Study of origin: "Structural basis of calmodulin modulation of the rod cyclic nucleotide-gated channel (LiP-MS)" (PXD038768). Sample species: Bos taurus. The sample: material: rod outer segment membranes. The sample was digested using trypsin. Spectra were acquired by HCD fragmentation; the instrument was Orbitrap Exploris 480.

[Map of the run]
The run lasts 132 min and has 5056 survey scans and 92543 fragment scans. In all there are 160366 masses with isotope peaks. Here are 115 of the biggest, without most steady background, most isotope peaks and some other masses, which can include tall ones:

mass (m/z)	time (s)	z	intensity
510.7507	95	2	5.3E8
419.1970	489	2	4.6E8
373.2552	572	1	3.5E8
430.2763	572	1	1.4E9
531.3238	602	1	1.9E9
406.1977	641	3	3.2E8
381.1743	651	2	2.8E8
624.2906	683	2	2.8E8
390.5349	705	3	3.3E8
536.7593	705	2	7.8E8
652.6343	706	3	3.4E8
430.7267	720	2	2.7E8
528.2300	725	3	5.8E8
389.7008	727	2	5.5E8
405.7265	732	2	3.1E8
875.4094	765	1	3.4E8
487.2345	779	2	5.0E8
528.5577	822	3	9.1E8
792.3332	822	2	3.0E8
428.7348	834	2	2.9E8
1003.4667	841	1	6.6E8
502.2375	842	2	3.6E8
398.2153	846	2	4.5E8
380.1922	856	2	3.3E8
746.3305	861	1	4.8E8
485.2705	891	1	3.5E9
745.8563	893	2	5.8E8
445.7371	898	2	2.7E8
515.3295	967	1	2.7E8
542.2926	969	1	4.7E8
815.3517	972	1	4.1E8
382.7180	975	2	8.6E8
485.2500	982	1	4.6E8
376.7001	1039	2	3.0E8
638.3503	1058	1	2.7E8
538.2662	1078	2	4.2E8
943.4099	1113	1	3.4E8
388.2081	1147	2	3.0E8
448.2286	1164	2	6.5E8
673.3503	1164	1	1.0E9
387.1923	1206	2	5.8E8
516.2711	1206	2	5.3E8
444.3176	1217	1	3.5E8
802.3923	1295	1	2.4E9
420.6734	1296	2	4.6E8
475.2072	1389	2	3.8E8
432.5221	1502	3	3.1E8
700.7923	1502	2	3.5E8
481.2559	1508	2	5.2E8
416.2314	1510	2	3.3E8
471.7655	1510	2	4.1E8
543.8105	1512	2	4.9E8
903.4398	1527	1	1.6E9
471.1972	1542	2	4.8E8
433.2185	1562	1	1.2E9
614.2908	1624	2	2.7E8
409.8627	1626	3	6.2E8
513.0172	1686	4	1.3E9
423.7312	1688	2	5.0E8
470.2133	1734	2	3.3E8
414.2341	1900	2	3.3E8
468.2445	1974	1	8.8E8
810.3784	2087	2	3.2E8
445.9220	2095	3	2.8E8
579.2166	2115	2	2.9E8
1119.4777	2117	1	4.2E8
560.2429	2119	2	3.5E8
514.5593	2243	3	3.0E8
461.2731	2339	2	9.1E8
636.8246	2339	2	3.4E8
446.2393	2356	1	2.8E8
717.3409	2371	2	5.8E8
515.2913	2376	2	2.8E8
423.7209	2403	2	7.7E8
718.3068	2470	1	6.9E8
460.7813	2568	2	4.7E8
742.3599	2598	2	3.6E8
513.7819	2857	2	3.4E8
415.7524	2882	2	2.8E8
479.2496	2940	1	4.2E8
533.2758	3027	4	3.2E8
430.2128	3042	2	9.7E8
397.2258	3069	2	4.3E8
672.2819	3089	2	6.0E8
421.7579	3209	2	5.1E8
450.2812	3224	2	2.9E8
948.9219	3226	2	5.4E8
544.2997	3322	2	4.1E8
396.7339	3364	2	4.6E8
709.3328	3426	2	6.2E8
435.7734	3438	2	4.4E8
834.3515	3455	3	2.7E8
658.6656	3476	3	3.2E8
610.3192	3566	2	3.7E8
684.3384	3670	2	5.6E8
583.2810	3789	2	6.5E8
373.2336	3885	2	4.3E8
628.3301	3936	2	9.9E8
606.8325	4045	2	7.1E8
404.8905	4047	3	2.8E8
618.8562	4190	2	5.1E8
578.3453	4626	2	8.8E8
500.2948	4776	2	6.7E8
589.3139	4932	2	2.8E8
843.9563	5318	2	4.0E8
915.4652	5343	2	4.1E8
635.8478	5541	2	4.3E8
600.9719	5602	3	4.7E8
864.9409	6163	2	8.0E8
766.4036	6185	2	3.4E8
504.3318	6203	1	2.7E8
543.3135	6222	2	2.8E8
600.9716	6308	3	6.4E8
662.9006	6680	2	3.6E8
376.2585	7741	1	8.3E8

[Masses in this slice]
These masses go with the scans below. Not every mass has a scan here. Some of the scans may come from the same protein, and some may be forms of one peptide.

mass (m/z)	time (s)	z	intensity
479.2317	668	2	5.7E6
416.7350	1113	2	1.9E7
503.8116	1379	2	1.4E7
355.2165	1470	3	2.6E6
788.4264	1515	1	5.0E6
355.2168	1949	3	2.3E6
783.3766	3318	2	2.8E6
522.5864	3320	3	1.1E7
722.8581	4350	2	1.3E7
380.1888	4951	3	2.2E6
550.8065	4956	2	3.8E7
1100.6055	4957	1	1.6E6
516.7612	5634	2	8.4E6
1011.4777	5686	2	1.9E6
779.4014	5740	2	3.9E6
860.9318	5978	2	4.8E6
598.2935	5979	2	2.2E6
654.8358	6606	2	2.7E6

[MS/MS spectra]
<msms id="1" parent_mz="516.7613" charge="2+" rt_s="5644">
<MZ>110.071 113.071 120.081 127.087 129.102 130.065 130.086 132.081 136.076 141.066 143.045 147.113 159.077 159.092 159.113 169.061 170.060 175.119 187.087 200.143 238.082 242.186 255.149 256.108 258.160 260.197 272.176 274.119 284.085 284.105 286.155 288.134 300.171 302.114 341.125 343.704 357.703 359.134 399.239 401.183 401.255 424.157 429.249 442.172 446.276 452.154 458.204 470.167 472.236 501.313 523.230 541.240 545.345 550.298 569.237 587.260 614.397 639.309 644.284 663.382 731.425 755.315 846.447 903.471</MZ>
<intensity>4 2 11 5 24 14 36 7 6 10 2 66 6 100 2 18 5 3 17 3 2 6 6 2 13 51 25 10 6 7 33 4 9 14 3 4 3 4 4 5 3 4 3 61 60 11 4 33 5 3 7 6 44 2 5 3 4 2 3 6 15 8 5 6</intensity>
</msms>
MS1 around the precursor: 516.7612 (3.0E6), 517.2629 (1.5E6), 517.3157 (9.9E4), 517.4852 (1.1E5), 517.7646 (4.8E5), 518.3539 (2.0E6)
Candidate: EGDWVWLK
Conf.: very strong, 99%
From: Retinal guanylyl cyclase 1 (GUCY2D, P55203) (or a close relative)
Peak identities:
159.092  imm W
147.113  y1
446.276  y3
260.197  y2
545.345  y4
130.086  y1-NH3
470.167  b4-H2O
286.155  int WV
272.176  int WL-CO
129.102  y1-H2O
169.061  b2-H2O
731.425  y5
302.114  int DW
258.160  int WV-CO
274.119  int DW-CO
300.171  int WL
755.315  b6-H2O
242.186  y2-H2O
284.085  b3-H2O
159.077  a2
903.471  y7
569.237  b5-H2O
472.236  int WVW
846.447  y6
401.183  int DWV
359.134  int GDW
399.239  int VWL
458.204  int GDWV
357.703  y5-NH3^2+
587.260  int DWVW
429.249  y3-NH3

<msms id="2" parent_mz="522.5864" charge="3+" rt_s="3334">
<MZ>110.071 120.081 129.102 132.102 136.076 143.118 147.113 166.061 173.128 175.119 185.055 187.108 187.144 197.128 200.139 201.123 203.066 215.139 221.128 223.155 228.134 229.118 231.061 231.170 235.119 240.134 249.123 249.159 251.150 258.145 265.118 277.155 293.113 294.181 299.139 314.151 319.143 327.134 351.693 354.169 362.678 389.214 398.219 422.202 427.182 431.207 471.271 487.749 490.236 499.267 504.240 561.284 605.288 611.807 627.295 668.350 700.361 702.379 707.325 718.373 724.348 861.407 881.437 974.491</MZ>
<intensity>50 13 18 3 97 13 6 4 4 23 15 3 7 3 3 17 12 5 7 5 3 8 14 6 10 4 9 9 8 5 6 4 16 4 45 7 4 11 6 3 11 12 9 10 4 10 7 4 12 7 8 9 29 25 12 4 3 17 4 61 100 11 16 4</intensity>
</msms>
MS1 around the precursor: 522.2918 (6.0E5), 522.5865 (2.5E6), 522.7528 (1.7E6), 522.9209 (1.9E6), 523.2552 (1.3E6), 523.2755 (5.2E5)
Candidate: DDITFLHPHGGNSR
Conf.: very strong, 99%
From: Retinal guanylyl cyclase 1 (GUCY2D, P55203)
Peak identities:
724.348  y7
110.071  imm H
611.807  y11^2+
175.119  y1
231.061  b2
120.081  imm F
490.236  y5
627.295  y6
203.066  a2
861.407  y8
362.678  y7^2+
431.207  y8^2+
422.202  y8-H2O^2+
561.284  y10^2+
398.219  int FLH
314.151  y6^2+
499.267  int TFLH
487.749  y9^2+
707.325  y7-NH3
668.350  y12^2+
427.182  b4-H2O
974.491  y9
354.169  y7-NH3^2+

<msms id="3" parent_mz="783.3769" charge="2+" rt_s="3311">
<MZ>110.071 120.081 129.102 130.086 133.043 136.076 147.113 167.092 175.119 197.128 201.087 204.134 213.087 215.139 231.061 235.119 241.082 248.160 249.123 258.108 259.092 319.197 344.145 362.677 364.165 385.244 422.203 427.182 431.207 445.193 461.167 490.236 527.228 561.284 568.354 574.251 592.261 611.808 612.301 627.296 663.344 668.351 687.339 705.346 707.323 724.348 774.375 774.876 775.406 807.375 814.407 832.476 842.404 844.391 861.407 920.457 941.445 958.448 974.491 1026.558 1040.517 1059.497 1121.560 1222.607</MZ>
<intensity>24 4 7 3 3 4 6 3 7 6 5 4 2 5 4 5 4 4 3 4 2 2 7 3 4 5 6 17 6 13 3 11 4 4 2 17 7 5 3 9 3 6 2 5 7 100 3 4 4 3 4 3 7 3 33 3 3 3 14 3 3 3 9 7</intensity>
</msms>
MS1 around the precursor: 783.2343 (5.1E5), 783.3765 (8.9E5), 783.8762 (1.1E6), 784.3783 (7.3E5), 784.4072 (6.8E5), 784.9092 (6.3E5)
Same neutral mass as scan 2, in a different charge state and at about the same time. Shared peaks include scan 2's y7, y7^2+, y8, y8^2+, y9, y10^2+, y11^2+ and y12^2+.
Candidate: DDITFLHPHGGNSR
Conf.: very strong, 99%
From: Retinal guanylyl cyclase 1 (GUCY2D, P55203)
Peak identities:
724.348  y7
861.407  y8
110.071  imm H
427.182  b4-H2O
574.251  b5-H2O
974.491  y9
445.193  b4
490.236  y5
1121.560  y10
627.296  y6
842.404  b7
592.261  b5
175.119  y1
344.145  b3
1222.607  y11
707.323  y7-NH3
422.203  y8-H2O^2+
431.207  y8^2+
197.128  int IT-H2O
668.351  y12^2+
611.808  y11^2+
705.346  b6
215.139  int IT
235.119  int HP
120.081  imm F
231.061  b2
814.407  a7
561.284  y10^2+
774.876  p-H2O^2+ isotope
249.123  int TF
362.677  y7^2+
774.375  p-H2O^2+
687.339  b6-H2O

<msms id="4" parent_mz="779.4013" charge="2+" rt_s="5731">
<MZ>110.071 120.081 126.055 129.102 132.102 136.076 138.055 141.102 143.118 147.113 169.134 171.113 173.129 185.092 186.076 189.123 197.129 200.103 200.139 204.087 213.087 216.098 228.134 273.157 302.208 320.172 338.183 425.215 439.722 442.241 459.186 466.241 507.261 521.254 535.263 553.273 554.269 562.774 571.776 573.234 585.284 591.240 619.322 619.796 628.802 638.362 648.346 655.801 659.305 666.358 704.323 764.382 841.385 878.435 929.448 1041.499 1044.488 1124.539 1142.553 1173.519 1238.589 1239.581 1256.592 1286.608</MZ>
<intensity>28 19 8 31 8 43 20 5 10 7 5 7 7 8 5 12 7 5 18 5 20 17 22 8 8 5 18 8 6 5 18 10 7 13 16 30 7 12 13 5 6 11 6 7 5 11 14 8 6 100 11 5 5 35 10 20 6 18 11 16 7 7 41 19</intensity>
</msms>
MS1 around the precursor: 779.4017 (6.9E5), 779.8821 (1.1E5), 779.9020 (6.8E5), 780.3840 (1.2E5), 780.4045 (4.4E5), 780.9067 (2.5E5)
Candidate: SIHSQLPDYTNIGL
Conf.: very strong, 99%
From: Retinal guanylyl cyclase 1 (GUCY2D, P55203)
Peak identities:
666.358  b6
136.076  imm Y
1256.592  b11
878.435  b8
553.273  b5
110.071  imm H
228.134  int NI
213.087  int PD
1041.499  b9
1124.539  b10-H2O
338.183  b3
200.139  int NI-CO
216.098  int SQ
535.263  b5-H2O
648.346  b6-H2O
521.254  b9^2+
571.776  b10^2+
562.774  b10-H2O^2+
189.123  y2
591.240  int PDYTN
638.362  a6
704.323  int PDYTNI
1142.553  b10
466.241  int IHSQ
132.102  y1
185.092  int PD-CO
425.215  b4
302.208  y3
1238.589  b11-H2O
619.796  b11-H2O^2+
173.129  a2
171.113  y2-H2O
439.722  b8^2+
628.802  b11^2+
320.172  b3-H2O

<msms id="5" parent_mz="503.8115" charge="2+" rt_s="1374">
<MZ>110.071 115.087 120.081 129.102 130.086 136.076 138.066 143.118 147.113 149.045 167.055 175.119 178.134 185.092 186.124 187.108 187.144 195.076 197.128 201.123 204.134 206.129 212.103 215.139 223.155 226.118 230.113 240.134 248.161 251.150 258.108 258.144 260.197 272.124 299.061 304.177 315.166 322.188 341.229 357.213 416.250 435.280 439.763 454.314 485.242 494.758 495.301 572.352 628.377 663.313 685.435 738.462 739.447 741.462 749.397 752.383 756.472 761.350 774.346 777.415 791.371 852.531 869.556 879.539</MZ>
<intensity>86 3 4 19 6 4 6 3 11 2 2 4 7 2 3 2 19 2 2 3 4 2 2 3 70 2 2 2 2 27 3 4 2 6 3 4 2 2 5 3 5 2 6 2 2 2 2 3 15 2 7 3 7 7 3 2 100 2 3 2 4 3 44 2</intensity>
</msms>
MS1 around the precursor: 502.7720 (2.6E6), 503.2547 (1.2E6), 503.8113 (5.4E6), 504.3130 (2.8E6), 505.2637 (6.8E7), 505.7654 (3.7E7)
Candidate: HIAIRPATK
Conf.: very strong, 99%
From: Retinal guanylyl cyclase 1 (GUCY2D, P55203)
Peak identities:
756.472  y7
110.071  imm H
223.155  a2
869.556  y8
251.150  b2
129.102  y1-H2O
147.113  y1
739.447  y7-NH3
685.435  y6
130.086  y1-NH3
416.250  y4
341.229  int AIR
304.177  b3-H2O
852.531  y8-NH3
738.462  y7-H2O
572.352  y5
454.314  int IAIR
248.161  y2
495.301  p-NH3^2+
322.188  b3

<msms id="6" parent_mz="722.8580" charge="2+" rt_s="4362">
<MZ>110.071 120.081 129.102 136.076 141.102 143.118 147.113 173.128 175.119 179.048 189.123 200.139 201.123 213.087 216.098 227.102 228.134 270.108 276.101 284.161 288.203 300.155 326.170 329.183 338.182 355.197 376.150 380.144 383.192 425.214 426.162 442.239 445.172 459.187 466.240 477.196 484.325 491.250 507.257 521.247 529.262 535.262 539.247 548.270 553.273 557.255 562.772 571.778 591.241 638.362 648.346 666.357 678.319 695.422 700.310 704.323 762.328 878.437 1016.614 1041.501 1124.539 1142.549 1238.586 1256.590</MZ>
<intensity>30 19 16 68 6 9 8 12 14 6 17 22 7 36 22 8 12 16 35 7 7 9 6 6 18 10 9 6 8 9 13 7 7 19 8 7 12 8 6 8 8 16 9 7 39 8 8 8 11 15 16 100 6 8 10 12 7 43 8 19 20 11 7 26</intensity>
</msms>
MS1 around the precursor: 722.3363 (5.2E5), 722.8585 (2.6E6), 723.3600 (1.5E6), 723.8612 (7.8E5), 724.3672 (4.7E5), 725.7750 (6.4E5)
Compared with scan 4, this peptide measures about 113.09 Da lighter. The peaks in common include scan 4's b4, b5, b6, b8, b9, b10, b10^2+ and b11. Moved by the same mass: scan 4's y3 to 189.123 (y2 here).
Candidate: SIHSQLPDYTNIG
Conf.: very strong, 99%
From: Retinal guanylyl cyclase 1 (GUCY2D, P55203)
Peak identities:
666.357  b6
136.076  imm Y
878.437  b8
553.273  b5
213.087  int PD
110.071  imm H
1256.590  b11
200.139  int NI-CO
216.098  int SQ
1124.539  b10-H2O
1041.501  b9
338.182  b3
189.123  y2
648.346  b6-H2O
535.262  b5-H2O
638.362  a6
228.134  int NI
173.128  a2
704.323  int PDYTNI
1142.549  b10
591.241  int PDYTN
376.150  int PDY
425.214  b4
571.778  b10^2+
562.772  b10-H2O^2+
466.240  int IHSQ
1238.586  b11-H2O
201.123  b2
762.328  y7-NH3
477.196  int PDYT
326.170  int LPD
329.183  int SQL
380.144  int DYT

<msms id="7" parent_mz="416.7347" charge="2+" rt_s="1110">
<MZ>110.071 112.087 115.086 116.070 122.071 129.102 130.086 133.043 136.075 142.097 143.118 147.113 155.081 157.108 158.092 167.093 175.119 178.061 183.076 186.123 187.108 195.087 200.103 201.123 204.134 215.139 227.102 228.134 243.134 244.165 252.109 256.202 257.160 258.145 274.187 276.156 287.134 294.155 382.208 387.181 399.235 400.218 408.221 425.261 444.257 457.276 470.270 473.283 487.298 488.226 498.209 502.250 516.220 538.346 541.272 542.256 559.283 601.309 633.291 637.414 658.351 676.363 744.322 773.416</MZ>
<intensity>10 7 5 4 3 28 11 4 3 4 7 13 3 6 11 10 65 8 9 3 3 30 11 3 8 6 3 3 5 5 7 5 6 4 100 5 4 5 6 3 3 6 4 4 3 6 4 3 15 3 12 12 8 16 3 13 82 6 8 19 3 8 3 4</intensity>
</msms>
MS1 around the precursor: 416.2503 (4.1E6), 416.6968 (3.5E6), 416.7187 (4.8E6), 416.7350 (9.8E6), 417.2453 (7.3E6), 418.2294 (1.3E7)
Candidate: RSISDVR
Conf.: strong, 95%
From: Retinal guanylyl cyclase 1 (GUCY2D, P55203)
Peak identities:
274.187  y2
559.283  b5
175.119  y1
542.256  b5-NH3
158.092  y1-NH3
676.363  y6
112.087  imm R-NH3
257.160  y2-NH3
157.108  y1-H2O
408.221  p-NH3^2+
658.351  b6
541.272  b5-H2O
201.123  int SI
444.257  b4

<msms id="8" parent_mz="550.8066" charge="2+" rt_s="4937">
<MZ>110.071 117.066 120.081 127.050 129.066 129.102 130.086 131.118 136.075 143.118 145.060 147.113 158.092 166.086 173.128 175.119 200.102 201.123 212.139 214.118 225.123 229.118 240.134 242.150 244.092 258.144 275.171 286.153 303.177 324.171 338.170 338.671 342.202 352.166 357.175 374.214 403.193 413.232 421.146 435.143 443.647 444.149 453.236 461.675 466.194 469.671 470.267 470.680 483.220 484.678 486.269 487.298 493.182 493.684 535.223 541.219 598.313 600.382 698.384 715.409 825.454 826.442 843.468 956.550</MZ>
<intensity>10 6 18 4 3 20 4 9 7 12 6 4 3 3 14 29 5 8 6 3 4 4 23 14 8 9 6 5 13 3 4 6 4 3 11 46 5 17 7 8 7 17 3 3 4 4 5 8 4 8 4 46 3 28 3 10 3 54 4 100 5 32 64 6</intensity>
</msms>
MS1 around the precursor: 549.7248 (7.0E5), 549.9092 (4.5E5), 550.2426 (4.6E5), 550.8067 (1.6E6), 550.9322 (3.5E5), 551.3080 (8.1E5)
Candidate: GSLQDLLAQR
Conf.: very strong, 99%
From: Retinal guanylyl cyclase 1 (GUCY2D, P55203)
Peak identities:
715.409  y6
843.468  y7
600.382  y5
374.214  y3
487.298  y4
826.442  y7-NH3
175.119  y1
240.134  b3-H2O
413.232  y7-H2O^2+
173.128  int SL-CO
242.150  int LQ
303.177  y2
357.175  int LQD
258.144  b3
244.092  int QD
201.123  int SL
956.550  y8
145.060  b2
117.066  a2
470.267  y4-NH3
825.454  y7-H2O
200.102  int AQ
286.153  y2-NH3
229.118  int DL
342.202  int DLL
483.220  b5-H2O
698.384  y6-NH3
127.050  b2-H2O
158.092  y1-NH3

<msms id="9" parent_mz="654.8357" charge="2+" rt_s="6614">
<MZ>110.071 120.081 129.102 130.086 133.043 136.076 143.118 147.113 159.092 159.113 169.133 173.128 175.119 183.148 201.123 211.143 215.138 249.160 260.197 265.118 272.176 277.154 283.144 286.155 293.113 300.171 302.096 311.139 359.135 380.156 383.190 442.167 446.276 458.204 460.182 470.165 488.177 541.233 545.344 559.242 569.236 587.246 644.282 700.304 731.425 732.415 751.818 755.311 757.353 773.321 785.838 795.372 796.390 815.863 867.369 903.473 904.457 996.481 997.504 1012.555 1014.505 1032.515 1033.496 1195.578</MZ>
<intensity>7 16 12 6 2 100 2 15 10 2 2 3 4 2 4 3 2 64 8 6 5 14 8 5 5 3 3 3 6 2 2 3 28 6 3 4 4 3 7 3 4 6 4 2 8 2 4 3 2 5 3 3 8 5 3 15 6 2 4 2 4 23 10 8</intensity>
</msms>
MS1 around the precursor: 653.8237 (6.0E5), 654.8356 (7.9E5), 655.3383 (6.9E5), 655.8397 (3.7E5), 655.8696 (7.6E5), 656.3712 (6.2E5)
Candidate: LYEGDWVWLK
Conf.: weak, 50%
Could also be: IYEGDWVWLK [weak, 50%]
The sequence fits with Ile and with Leu.
From: Retinal guanylyl cyclase 1 (GUCY2D, P55203) (or a close relative)
Peak identities for the first candidate:
136.076  imm Y
249.160  a2
446.276  y3
1032.515  y8
147.113  y1
903.473  y7
277.154  b2
129.102  y1-H2O
159.092  imm W
1195.578  y9
260.197  y2
731.425  y5
545.344  y4
130.086  y1-NH3
265.118  int YE-CO
359.135  int GDW
458.204  int GDWV
286.155  int WV
272.176  int WL-CO
293.113  int YE
1014.505  y8-H2O
488.177  int EGDW
300.171  int WL
302.096  int EGD

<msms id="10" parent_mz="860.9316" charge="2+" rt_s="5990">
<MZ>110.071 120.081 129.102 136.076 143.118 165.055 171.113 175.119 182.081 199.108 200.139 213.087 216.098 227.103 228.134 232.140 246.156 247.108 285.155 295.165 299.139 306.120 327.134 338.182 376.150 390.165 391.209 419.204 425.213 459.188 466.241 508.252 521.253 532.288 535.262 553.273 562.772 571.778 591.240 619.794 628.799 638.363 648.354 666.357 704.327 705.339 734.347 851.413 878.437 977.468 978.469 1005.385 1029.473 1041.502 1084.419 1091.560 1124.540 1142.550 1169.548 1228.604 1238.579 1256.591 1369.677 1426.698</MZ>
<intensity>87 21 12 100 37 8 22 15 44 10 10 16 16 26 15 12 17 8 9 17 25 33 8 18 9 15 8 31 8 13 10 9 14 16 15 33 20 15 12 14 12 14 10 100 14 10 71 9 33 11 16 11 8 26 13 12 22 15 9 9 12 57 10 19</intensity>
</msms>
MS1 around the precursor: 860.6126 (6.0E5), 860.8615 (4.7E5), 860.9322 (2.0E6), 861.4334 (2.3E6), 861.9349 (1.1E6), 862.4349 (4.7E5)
Compared with scan 4, this peptide measures about 163.06 Da heavier. Shared peaks include that scan's b6, b8, b9, b9^2+, b10, b10^2+, b11 and b11^2+. Moved by the same mass: scan 4's y1 to 295.165 (y2 here).
Candidate: SIHSQLPDYTNIGLY
Conf.: very strong, 99%
From: Retinal guanylyl cyclase 1 (GUCY2D, P55203)
Peak identities:
136.076  imm Y
666.357  b6
110.071  imm H
1256.591  b11
182.081  y1
143.118  int IG-CO
553.273  b5
878.437  b8
1041.502  b9
171.113  int IG
1124.540  b10-H2O
562.772  b10-H2O^2+
1426.698  b13
338.182  b3
295.165  y2
216.098  int SQ
213.087  int PD
535.262  b5-H2O
1142.550  b10
228.134  int NI
571.778  b10^2+
704.327  int PDYTNI
521.253  b9^2+
619.794  b11-H2O^2+
638.363  a6
591.240  int PDYTN
1238.579  b11-H2O
628.799  b11^2+
705.339  b13-NH3^2+
1369.677  b12
466.241  int IHSQ
200.139  int NI-CO
285.155  int NIG
376.150  int PDY
1228.604  a11
425.213  b4

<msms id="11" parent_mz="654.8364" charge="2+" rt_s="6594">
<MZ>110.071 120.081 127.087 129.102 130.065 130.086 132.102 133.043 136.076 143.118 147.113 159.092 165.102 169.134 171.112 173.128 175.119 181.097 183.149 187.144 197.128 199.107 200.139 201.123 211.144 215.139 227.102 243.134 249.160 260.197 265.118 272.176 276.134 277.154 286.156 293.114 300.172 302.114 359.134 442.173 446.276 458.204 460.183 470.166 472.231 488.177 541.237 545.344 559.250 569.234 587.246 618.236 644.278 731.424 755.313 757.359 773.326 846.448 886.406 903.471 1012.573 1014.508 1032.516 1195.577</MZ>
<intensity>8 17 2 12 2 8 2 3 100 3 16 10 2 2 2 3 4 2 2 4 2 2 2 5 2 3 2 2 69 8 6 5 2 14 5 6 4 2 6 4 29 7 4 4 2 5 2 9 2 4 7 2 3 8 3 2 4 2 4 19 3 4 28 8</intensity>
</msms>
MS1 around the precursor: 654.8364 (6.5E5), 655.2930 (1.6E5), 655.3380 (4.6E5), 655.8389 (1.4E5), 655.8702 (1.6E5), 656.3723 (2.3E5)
Candidate: LYEGDWVWLK
Conf.: weak, 50%
Could also be: IYEGDWVWLK [weak, 50%]
The sequence fits with Ile and with Leu.
From: Retinal guanylyl cyclase 1 (GUCY2D, P55203) (or a close relative)
Peak identities for the first candidate:
136.076  imm Y
249.160  a2
446.276  y3
1032.516  y8
903.471  y7
147.113  y1
277.154  b2
129.102  y1-H2O
159.092  imm W
545.344  y4
1195.577  y9
731.424  y5
260.197  y2
130.086  y1-NH3
458.204  int GDWV
265.118  int YE-CO
293.114  int YE
359.134  int GDW
272.176  int WL-CO
488.177  int EGDW
286.156  int WV
1014.508  y8-H2O
300.172  int WL
472.231  int WVW
846.448  y6
302.114  int DW

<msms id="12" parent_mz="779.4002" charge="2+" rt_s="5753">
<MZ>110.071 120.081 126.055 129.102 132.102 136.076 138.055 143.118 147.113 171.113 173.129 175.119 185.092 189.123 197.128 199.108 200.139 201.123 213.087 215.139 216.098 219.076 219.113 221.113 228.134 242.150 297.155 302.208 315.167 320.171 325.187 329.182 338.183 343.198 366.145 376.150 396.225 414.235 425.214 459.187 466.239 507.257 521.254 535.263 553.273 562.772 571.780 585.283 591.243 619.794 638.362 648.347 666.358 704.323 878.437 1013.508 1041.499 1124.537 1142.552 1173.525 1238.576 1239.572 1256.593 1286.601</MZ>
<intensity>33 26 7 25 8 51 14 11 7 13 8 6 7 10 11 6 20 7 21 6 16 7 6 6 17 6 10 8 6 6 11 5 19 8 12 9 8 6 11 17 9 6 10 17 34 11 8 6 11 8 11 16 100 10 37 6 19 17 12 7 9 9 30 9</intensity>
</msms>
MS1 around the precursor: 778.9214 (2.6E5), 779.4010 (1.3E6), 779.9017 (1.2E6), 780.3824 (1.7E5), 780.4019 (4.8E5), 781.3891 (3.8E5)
The same precursor as scan 4 and at about the same time. Shared peaks include that scan's b9, b9^2+, b10, b10^2+, b11, y1, y2 and y3.
Candidate: SIHSQLPDYTNIGL
Conf.: very strong, 99%
From: Retinal guanylyl cyclase 1 (GUCY2D, P55203)
Peak identities:
666.358  b6
136.076  imm Y
878.437  b8
553.273  b5
110.071  imm H
1256.593  b11
213.087  int PD
200.139  int NI-CO
338.183  b3
1041.499  b9
535.263  b5-H2O
1124.537  b10-H2O
228.134  int NI
216.098  int SQ
648.347  b6-H2O
171.113  y2-H2O
1142.552  b10
562.772  b10-H2O^2+
638.362  a6
591.243  int PDYTN
425.214  b4
521.254  b9^2+
189.123  y2
704.323  int PDYTNI
466.239  int IHSQ
1239.572  b11-NH3
1238.576  b11-H2O
376.150  int PDY
619.794  b11-H2O^2+
132.102  y1
302.208  y3
173.129  a2
571.780  b10^2+
201.123  b2
185.092  int PD-CO
320.171  b3-H2O
1013.508  a9
242.150  int QL
329.182  int SQL

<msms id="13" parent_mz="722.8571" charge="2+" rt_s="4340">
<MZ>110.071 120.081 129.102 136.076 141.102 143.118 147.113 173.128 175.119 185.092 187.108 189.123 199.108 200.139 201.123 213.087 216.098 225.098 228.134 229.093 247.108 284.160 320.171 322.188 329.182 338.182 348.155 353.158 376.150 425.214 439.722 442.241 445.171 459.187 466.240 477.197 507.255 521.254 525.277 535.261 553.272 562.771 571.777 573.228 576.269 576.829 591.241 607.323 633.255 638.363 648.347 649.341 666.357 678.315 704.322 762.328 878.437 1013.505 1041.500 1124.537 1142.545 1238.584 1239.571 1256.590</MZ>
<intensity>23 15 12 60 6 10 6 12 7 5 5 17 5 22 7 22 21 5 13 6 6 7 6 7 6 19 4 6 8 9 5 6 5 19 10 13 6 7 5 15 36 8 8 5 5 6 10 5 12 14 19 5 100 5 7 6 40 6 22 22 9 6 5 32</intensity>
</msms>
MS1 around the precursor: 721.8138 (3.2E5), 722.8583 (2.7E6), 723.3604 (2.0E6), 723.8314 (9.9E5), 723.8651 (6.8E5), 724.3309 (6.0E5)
The same precursor as scan 6 and at about the same time. Recurring here: scan 6's b5, b6, b8, b9, b10, b10^2+, b11 and y2.
Candidate: SIHSQLPDYTNIG
Conf.: very strong, 99%
From: Retinal guanylyl cyclase 1 (GUCY2D, P55203)
Peak identities:
666.357  b6
136.076  imm Y
878.437  b8
553.272  b5
1256.590  b11
110.071  imm H
213.087  int PD
1124.537  b10-H2O
1041.500  b9
200.139  int NI-CO
216.098  int SQ
338.182  b3
648.347  b6-H2O
189.123  y2
535.261  b5-H2O
638.363  a6
228.134  int NI
477.197  int PDYT
173.128  a2
591.241  int PDYTN
466.240  int IHSQ
1142.545  b10
425.214  b4
562.771  b10-H2O^2+
571.777  b10^2+
376.150  int PDY
201.123  b2
704.322  int PDYTNI
521.254  b9^2+
1238.584  b11-H2O
320.171  b3-H2O
1013.505  a9
329.182  int SQL
762.328  y7-NH3
353.158  int HSQ
225.098  int HS
1239.571  b11-NH3
439.722  b8^2+
525.277  a5
185.092  int PD-CO

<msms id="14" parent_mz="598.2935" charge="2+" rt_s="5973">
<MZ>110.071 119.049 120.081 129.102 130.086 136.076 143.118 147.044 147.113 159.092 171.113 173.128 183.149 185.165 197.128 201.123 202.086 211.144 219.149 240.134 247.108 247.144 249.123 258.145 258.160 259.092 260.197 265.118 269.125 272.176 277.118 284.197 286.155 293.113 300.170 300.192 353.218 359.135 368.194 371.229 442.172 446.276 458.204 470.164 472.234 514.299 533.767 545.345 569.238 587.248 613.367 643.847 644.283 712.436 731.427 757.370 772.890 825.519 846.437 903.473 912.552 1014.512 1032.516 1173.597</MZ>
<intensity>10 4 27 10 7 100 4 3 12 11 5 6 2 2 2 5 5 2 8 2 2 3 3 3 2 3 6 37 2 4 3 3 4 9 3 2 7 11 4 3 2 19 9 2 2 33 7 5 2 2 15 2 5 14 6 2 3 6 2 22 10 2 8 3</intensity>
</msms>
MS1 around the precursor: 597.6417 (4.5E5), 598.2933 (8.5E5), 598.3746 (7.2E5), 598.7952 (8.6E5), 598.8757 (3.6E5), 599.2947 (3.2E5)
Compared with scan 1, the neutral mass is about 163.06 Da heavier. Shared peaks include that scan's y1, y2, y3, y4, y5 and y7.
Candidate: YEGDWVWLK
Conf.: very strong, 99%
From: Retinal guanylyl cyclase 1 (GUCY2D, P55203) (or a close relative)
Peak identities:
136.076  imm Y
265.118  a2
903.473  y7
446.276  y3
147.113  y1
159.092  imm W
359.135  int GDW
129.102  y1-H2O
458.204  int GDWV
293.113  b2
1032.516  y8
130.086  y1-NH3
260.197  y2
731.427  y5
545.345  y4
286.155  int WV
272.176  int WL-CO
300.170  int WL
1014.512  y8-H2O
472.234  int WVW
258.160  int WV-CO

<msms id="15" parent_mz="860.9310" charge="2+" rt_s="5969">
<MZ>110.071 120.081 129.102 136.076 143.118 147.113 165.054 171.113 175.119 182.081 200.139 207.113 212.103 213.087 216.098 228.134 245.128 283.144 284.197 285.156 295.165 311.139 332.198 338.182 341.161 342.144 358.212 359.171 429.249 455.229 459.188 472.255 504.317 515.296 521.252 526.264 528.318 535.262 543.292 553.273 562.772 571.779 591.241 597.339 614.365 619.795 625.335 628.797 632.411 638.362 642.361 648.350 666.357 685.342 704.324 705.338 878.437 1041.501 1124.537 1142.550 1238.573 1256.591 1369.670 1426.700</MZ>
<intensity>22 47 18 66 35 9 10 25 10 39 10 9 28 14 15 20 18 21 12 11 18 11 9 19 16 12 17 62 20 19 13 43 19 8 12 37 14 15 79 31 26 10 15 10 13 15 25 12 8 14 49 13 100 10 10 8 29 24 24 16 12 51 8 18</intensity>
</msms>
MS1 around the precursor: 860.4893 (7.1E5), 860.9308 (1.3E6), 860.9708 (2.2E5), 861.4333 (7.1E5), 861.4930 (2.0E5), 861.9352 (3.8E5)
Same precursor as scan 10 and at about the same time. Recurring here: scan 10's b10, b10^2+, b11, b11^2+, b12, b13, y1 and y2.
Candidate: SIHSQLPDYTNIGLY
Conf.: very strong, 99%
From: Retinal guanylyl cyclase 1 (GUCY2D, P55203)
Peak identities:
666.357  b6
136.076  imm Y
1256.591  b11
182.081  y1
143.118  int IG-CO
553.273  b5
878.437  b8
562.772  b10-H2O^2+
171.113  int IG
1124.537  b10-H2O
1041.501  b9
110.071  imm H
228.134  int NI
338.182  b3
295.165  y2
1426.700  b13
1142.550  b10
619.795  b11-H2O^2+
535.262  b5-H2O
216.098  int SQ
591.241  int PDYTN
638.362  a6
213.087  int PD
648.350  b6-H2O
1238.573  b11-H2O
521.252  b9^2+
284.197  int IGL
628.797  b11^2+
285.156  int NIG
685.342  b12^2+
200.139  int NI-CO
571.779  b10^2+
704.324  int PDYTNI
705.338  b13-NH3^2+
1369.670  b12

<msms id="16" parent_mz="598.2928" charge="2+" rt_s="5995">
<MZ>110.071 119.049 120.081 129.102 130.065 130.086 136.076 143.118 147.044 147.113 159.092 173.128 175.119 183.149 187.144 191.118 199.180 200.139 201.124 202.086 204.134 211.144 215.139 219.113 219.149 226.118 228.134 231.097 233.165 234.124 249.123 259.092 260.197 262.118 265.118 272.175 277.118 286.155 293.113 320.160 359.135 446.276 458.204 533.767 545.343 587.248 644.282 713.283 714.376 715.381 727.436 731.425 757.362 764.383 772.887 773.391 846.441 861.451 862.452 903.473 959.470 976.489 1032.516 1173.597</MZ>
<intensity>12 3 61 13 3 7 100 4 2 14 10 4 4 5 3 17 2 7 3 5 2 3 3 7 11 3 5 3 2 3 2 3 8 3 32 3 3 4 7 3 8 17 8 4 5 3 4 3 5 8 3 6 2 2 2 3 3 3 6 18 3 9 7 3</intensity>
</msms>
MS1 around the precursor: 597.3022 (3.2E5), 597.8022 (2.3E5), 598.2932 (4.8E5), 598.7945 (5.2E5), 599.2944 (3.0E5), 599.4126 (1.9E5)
The same precursor as scan 14 and at about the same time. Shared peaks include that scan's b2, y1, y2, y3, y4, y5, y7 and y8.
Candidate: YEGDWVWLK
Conf.: very strong, 99%
From: Retinal guanylyl cyclase 1 (GUCY2D, P55203) (or a close relative)
Peak identities:
136.076  imm Y
265.118  a2
903.473  y7
446.276  y3
147.113  y1
129.102  y1-H2O
159.092  imm W
458.204  int GDWV
359.135  int GDW
260.197  y2
293.113  b2
130.086  y1-NH3
1032.516  y8
731.425  y5
545.343  y4
286.155  int WV

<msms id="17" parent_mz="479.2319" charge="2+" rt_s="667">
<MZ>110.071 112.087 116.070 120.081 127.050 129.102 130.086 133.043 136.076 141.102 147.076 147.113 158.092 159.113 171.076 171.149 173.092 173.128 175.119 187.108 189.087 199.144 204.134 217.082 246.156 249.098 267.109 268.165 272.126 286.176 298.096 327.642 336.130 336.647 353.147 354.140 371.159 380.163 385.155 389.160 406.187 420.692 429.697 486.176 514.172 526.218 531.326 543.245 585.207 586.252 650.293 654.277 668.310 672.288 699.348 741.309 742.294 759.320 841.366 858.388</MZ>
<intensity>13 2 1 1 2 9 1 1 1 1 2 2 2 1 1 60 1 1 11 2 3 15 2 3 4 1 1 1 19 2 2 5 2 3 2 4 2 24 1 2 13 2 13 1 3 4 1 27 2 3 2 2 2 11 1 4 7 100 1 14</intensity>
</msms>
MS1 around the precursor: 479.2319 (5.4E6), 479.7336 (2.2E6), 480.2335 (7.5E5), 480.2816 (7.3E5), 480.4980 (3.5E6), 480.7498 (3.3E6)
Candidate: VVSEHC[Carbamidomethyl]AR
Conf.: very strong, 99%
From: Retinal guanylyl cyclase 1 (GUCY2D, P55203)
Peak identities:
759.320  y6
171.149  a2
543.245  y4
380.163  y6^2+
272.126  y4^2+
199.144  b2
858.388  y7
429.697  y7^2+
406.187  y3
110.071  imm H
175.119  y1
672.288  y5
742.294  y6-NH3
327.642  y5-H2O^2+
354.140  int SEH
741.309  y6-H2O
246.156  y2
526.218  y4-NH3
189.087  int SE-CO
217.082  int SE
336.647  y5^2+
514.172  int SEHC[Carbamidomethyl]
371.159  y6-H2O^2+
420.692  y7-H2O^2+
298.096  int HC[Carbamidomethyl]
187.108  int VS
158.092  y1-NH3
336.130  int SEH-H2O
389.160  y3-NH3
286.176  b3
654.277  y5-H2O
112.087  imm R-NH3
267.109  int EH
268.165  b3-H2O
133.043  imm C(cam)
159.113  int VS-CO
841.366  y7-NH3
249.098  int EH-H2O

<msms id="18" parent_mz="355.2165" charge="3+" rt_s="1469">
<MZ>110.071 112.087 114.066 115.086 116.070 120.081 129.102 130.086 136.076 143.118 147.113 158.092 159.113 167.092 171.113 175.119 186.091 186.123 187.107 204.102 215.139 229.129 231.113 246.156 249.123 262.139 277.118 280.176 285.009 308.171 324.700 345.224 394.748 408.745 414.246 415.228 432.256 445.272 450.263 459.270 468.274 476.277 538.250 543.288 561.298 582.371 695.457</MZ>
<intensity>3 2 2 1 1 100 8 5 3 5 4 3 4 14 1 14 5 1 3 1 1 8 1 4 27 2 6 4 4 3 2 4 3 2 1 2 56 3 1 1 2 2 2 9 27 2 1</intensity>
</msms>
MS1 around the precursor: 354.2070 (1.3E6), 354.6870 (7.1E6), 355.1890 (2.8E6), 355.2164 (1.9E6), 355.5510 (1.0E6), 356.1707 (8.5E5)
Candidate: [Carbamidomethyl]-HIAIRPATK
Conf.: very weak, 30%
Could also be: H[Carbamidomethyl]IAIRPATK [very weak, 10%]; none of these [weak, 60%]
The fragments leave the site open.
From: Retinal guanylyl cyclase 1 (GUCY2D, P55203), if the peptide is right
Peak identities for the first candidate:
167.092  a1
129.102  y1-H2O
130.086  y1-NH3
147.113  y1
280.176  a2
110.071  imm H
308.171  b2
324.700  b5^2+
408.745  b7^2+
112.087  imm R-NH3
450.263  b8-H2O^2+
116.070  y2-NH3^2+
459.270  b8^2+

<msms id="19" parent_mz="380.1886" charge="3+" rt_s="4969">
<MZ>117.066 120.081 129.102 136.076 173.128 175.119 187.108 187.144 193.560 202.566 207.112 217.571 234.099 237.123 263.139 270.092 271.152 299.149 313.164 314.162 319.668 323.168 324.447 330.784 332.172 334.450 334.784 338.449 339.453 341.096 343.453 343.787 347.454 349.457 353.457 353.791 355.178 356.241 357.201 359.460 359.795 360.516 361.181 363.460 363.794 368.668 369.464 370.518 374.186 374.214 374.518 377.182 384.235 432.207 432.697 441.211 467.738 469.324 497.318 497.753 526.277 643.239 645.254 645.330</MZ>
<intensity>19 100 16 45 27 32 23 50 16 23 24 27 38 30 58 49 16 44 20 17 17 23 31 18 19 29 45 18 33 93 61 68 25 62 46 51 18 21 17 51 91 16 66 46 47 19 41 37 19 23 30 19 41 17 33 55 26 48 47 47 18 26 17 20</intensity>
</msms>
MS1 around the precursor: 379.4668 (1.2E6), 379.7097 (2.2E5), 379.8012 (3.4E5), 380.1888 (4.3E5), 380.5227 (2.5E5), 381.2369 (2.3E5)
Candidate: GSLQDLLAQR with a calcium ion in place of two protons (+37.947 Da); the site is not settled
Conf.: weak, 40%
Could also be: none of these [weak, 60%]
From: Retinal guanylyl cyclase 1 (GUCY2D, P55203), if the peptide is right
Peak identities:
361.181  y9^3+
441.211  y7^2+
497.753  y8^2+
432.697  y7-NH3^2+
175.119  y1
374.214  y3
374.186  p-H2O^3+
117.066  a2
377.182  y6^2+
368.668  y6-NH3^2+
332.172  y8^3+
432.207  y7-H2O^2+

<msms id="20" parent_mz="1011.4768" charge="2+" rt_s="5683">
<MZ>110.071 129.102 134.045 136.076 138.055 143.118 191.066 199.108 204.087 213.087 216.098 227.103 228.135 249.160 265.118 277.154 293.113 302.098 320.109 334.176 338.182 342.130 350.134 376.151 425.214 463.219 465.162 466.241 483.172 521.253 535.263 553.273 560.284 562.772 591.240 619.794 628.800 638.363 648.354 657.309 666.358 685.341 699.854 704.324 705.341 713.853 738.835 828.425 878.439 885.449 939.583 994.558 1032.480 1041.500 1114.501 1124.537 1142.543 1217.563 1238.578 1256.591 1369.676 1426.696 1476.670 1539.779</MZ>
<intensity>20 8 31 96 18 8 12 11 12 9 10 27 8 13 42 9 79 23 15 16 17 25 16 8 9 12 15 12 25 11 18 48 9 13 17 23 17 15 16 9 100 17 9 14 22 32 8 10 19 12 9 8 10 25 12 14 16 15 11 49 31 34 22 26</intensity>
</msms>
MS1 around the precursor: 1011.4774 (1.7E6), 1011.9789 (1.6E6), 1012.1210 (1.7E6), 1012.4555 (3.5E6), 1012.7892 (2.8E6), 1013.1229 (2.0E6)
Relative to scan 10, the neutral mass is about 301.09 Da heavier. Recurring here: that scan's b8, b9, b9^2+, b10, b11, b11^2+, b12 and b13. Shifted by that mass: that scan's y1 to 483.172 (y4 here).
Candidate: SIHSQLPDYTNIGLYEGD
Conf.: very strong, 99%
From: Retinal guanylyl cyclase 1 (GUCY2D, P55203)
Peak identities:
666.358  b6
136.076  imm Y
293.113  int YE
1256.591  b11
553.273  b5
265.118  int YT
1426.696  b13
713.853  b13^2+
134.045  y1
1369.676  b12
1539.779  b14
483.172  y4
1041.500  b9
302.098  y3-H2O
619.794  b11-H2O^2+
705.341  b13-NH3^2+
110.071  imm H
878.439  b8
535.263  b5-H2O
338.182  b3
628.800  b11^2+
591.240  int PDYTN
685.341  b12^2+
1142.543  b10
334.176  int GLY
350.134  int YEG
320.109  y3
465.162  y4-H2O
638.363  a6
1124.537  b10-H2O
704.324  int PDYTNI
562.772  b10-H2O^2+
249.160  int LY-CO
463.219  int GLYE
191.066  y2
466.241  int IHSQ
1238.578  b11-H2O
521.253  b9^2+
216.098  int SQ
277.154  int LY
213.087  int PD
425.214  b4
228.135  int NI
376.151  int PDY

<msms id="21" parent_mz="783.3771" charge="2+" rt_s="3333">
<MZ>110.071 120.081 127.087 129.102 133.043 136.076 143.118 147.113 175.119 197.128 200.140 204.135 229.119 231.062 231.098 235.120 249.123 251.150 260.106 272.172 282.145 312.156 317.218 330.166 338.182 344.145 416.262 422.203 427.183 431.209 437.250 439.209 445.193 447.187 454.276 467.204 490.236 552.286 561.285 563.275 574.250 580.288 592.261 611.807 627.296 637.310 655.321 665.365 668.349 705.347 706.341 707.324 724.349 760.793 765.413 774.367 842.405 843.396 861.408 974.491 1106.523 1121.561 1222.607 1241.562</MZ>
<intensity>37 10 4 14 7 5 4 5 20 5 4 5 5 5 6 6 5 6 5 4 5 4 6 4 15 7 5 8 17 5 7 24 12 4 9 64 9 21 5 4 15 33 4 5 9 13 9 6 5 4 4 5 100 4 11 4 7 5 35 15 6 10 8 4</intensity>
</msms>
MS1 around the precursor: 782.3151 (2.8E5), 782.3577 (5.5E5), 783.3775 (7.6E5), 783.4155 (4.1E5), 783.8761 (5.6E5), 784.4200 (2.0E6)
Same precursor as scan 3 and at about the same time. Recurring here: that scan's y8, y8^2+, y9, y10, y10^2+, y11, y11^2+ and y12^2+.
Candidate: DDITFLHPHGGNSR
Conf.: very strong, 99%
From: Retinal guanylyl cyclase 1 (GUCY2D, P55203)
Peak identities:
724.349  y7
110.071  imm H
861.408  y8
175.119  y1
427.183  b4-H2O
974.491  y9
574.250  b5-H2O
445.193  b4
1121.561  y10
120.081  imm F
490.236  y5
627.296  y6
422.203  y8-H2O^2+
1222.607  y11
842.405  b7
344.145  b3
251.150  int LH
235.120  int HP
611.807  y11^2+
843.396  y8-H2O
668.349  y12^2+
249.123  int TF
229.119  int DI
707.324  y7-NH3
231.062  b2
431.209  y8^2+
561.285  y10^2+
330.166  int DIT
706.341  y7-H2O
592.261  b5
312.156  int DIT-H2O
705.347  b6
774.367  p-H2O^2+

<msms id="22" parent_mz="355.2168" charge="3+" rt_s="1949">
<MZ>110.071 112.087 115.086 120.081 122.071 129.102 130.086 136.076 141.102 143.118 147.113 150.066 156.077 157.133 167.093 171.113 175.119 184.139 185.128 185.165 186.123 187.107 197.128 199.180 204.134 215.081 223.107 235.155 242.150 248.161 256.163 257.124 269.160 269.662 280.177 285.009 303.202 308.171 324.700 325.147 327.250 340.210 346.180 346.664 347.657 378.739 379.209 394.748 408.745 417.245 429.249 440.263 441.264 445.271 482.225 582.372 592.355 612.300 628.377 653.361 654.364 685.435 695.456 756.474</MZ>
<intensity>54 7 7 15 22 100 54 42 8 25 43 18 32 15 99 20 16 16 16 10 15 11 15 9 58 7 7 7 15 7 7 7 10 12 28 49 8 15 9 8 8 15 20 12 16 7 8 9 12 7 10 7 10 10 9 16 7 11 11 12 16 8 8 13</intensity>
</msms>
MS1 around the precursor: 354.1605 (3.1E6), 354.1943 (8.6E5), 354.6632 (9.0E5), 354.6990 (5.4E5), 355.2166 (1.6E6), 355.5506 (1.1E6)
Candidate: H[Carbamidomethyl]IAIRPATK
Conf.: weak, 45%
Could also be: [Carbamidomethyl]-HIAIRPATK [very weak, 20%]; none of these [very weak, 35%]
The fragments leave the site open.
From: Retinal guanylyl cyclase 1 (GUCY2D, P55203), if the peptide is right
Peak identities for the first candidate:
129.102  y1-H2O
167.093  a1
110.071  imm H
130.086  y1-NH3
147.113  y1
280.177  a2
308.171  b2
756.474  y7
408.745  b7^2+
324.700  b5^2+
685.435  y6
379.209  b3
378.739  y7^2+
112.087  imm R-NH3
248.161  y2

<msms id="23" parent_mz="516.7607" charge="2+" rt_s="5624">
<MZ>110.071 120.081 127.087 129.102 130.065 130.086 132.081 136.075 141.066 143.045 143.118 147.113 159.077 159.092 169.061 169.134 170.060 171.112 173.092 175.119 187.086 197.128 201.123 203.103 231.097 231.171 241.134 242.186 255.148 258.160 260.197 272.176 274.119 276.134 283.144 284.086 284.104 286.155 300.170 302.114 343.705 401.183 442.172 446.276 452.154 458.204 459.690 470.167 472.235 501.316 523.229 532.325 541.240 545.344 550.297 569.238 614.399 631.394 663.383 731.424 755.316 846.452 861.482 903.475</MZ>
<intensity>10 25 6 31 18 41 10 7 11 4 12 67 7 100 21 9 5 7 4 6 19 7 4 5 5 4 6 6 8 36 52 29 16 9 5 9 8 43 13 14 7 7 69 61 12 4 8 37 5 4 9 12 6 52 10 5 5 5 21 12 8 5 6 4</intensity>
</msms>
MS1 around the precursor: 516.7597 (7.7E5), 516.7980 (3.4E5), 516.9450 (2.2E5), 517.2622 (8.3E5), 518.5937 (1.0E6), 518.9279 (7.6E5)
The same precursor as scan 1 and at about the same time. Shared peaks include that scan's y1, y2, y3, y4, y5, y6 and y7.
Candidate: EGDWVWLK
Conf.: very strong, 99%
From: Retinal guanylyl cyclase 1 (GUCY2D, P55203) (or a close relative)
Peak identities:
159.092  imm W
147.113  y1
446.276  y3
260.197  y2
545.344  y4
286.155  int WV
130.086  y1-NH3
470.167  b4-H2O
258.160  int WV-CO
129.102  y1-H2O
272.176  int WL-CO
169.061  b2-H2O
274.119  int DW-CO
302.114  int DW
300.170  int WL
731.424  y5
284.086  b3-H2O
755.316  b6-H2O
159.077  a2
401.183  int DWV
242.186  y2-H2O
846.452  y6
569.238  b5-H2O
472.235  int WVW
458.204  int GDWV
903.475  y7

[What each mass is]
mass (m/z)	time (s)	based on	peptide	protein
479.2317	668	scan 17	VVSEHC[Carbamidomethyl]AR	GUCY2D
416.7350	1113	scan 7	RSISDVR	GUCY2D
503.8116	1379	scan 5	HIAIRPATK	GUCY2D
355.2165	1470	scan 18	[Carbamidomethyl]-HIAIRPATK (only a guess)	GUCY2D, if the peptide is right
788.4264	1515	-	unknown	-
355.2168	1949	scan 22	H[Carbamidomethyl]IAIRPATK (only a guess)	GUCY2D, if the peptide is right
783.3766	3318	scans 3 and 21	DDITFLHPHGGNSR	GUCY2D
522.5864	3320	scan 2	DDITFLHPHGGNSR	GUCY2D
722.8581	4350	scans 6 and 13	SIHSQLPDYTNIG	GUCY2D
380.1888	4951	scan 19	GSLQDLLAQR and a calcium ion in place of two protons (+37.947 Da), position not fixed by the fragments (only a guess)	GUCY2D, if the peptide is right
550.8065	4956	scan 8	GSLQDLLAQR	GUCY2D
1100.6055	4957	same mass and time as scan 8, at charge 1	GSLQDLLAQR	GUCY2D
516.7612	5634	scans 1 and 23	EGDWVWLK	GUCY2D (or a close relative)
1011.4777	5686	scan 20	SIHSQLPDYTNIGLYEGD	GUCY2D
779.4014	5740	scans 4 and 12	SIHSQLPDYTNIGL	GUCY2D
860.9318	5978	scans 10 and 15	SIHSQLPDYTNIGLY	GUCY2D
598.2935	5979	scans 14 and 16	YEGDWVWLK	GUCY2D (or a close relative)
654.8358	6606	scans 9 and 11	LYEGDWVWLK (I or L uncertain)	GUCY2D (or a close relative)

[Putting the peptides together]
- Scans 1, 2, 3, 4, 5, 6, 7, 8, 9, 10, 11, 12, 13, 14, 15, 16, 17, 20, 21 and 23: 12 peptides of Retinal guanylyl cyclase 1 (GUCY2D, P55203). These scans cover residues 513-526, 539-568, 575-583 and 622-639 of its 1110 residues. 3 of the peptides could also come from a close relative. Scans 18, 19 and 22 may belong here too.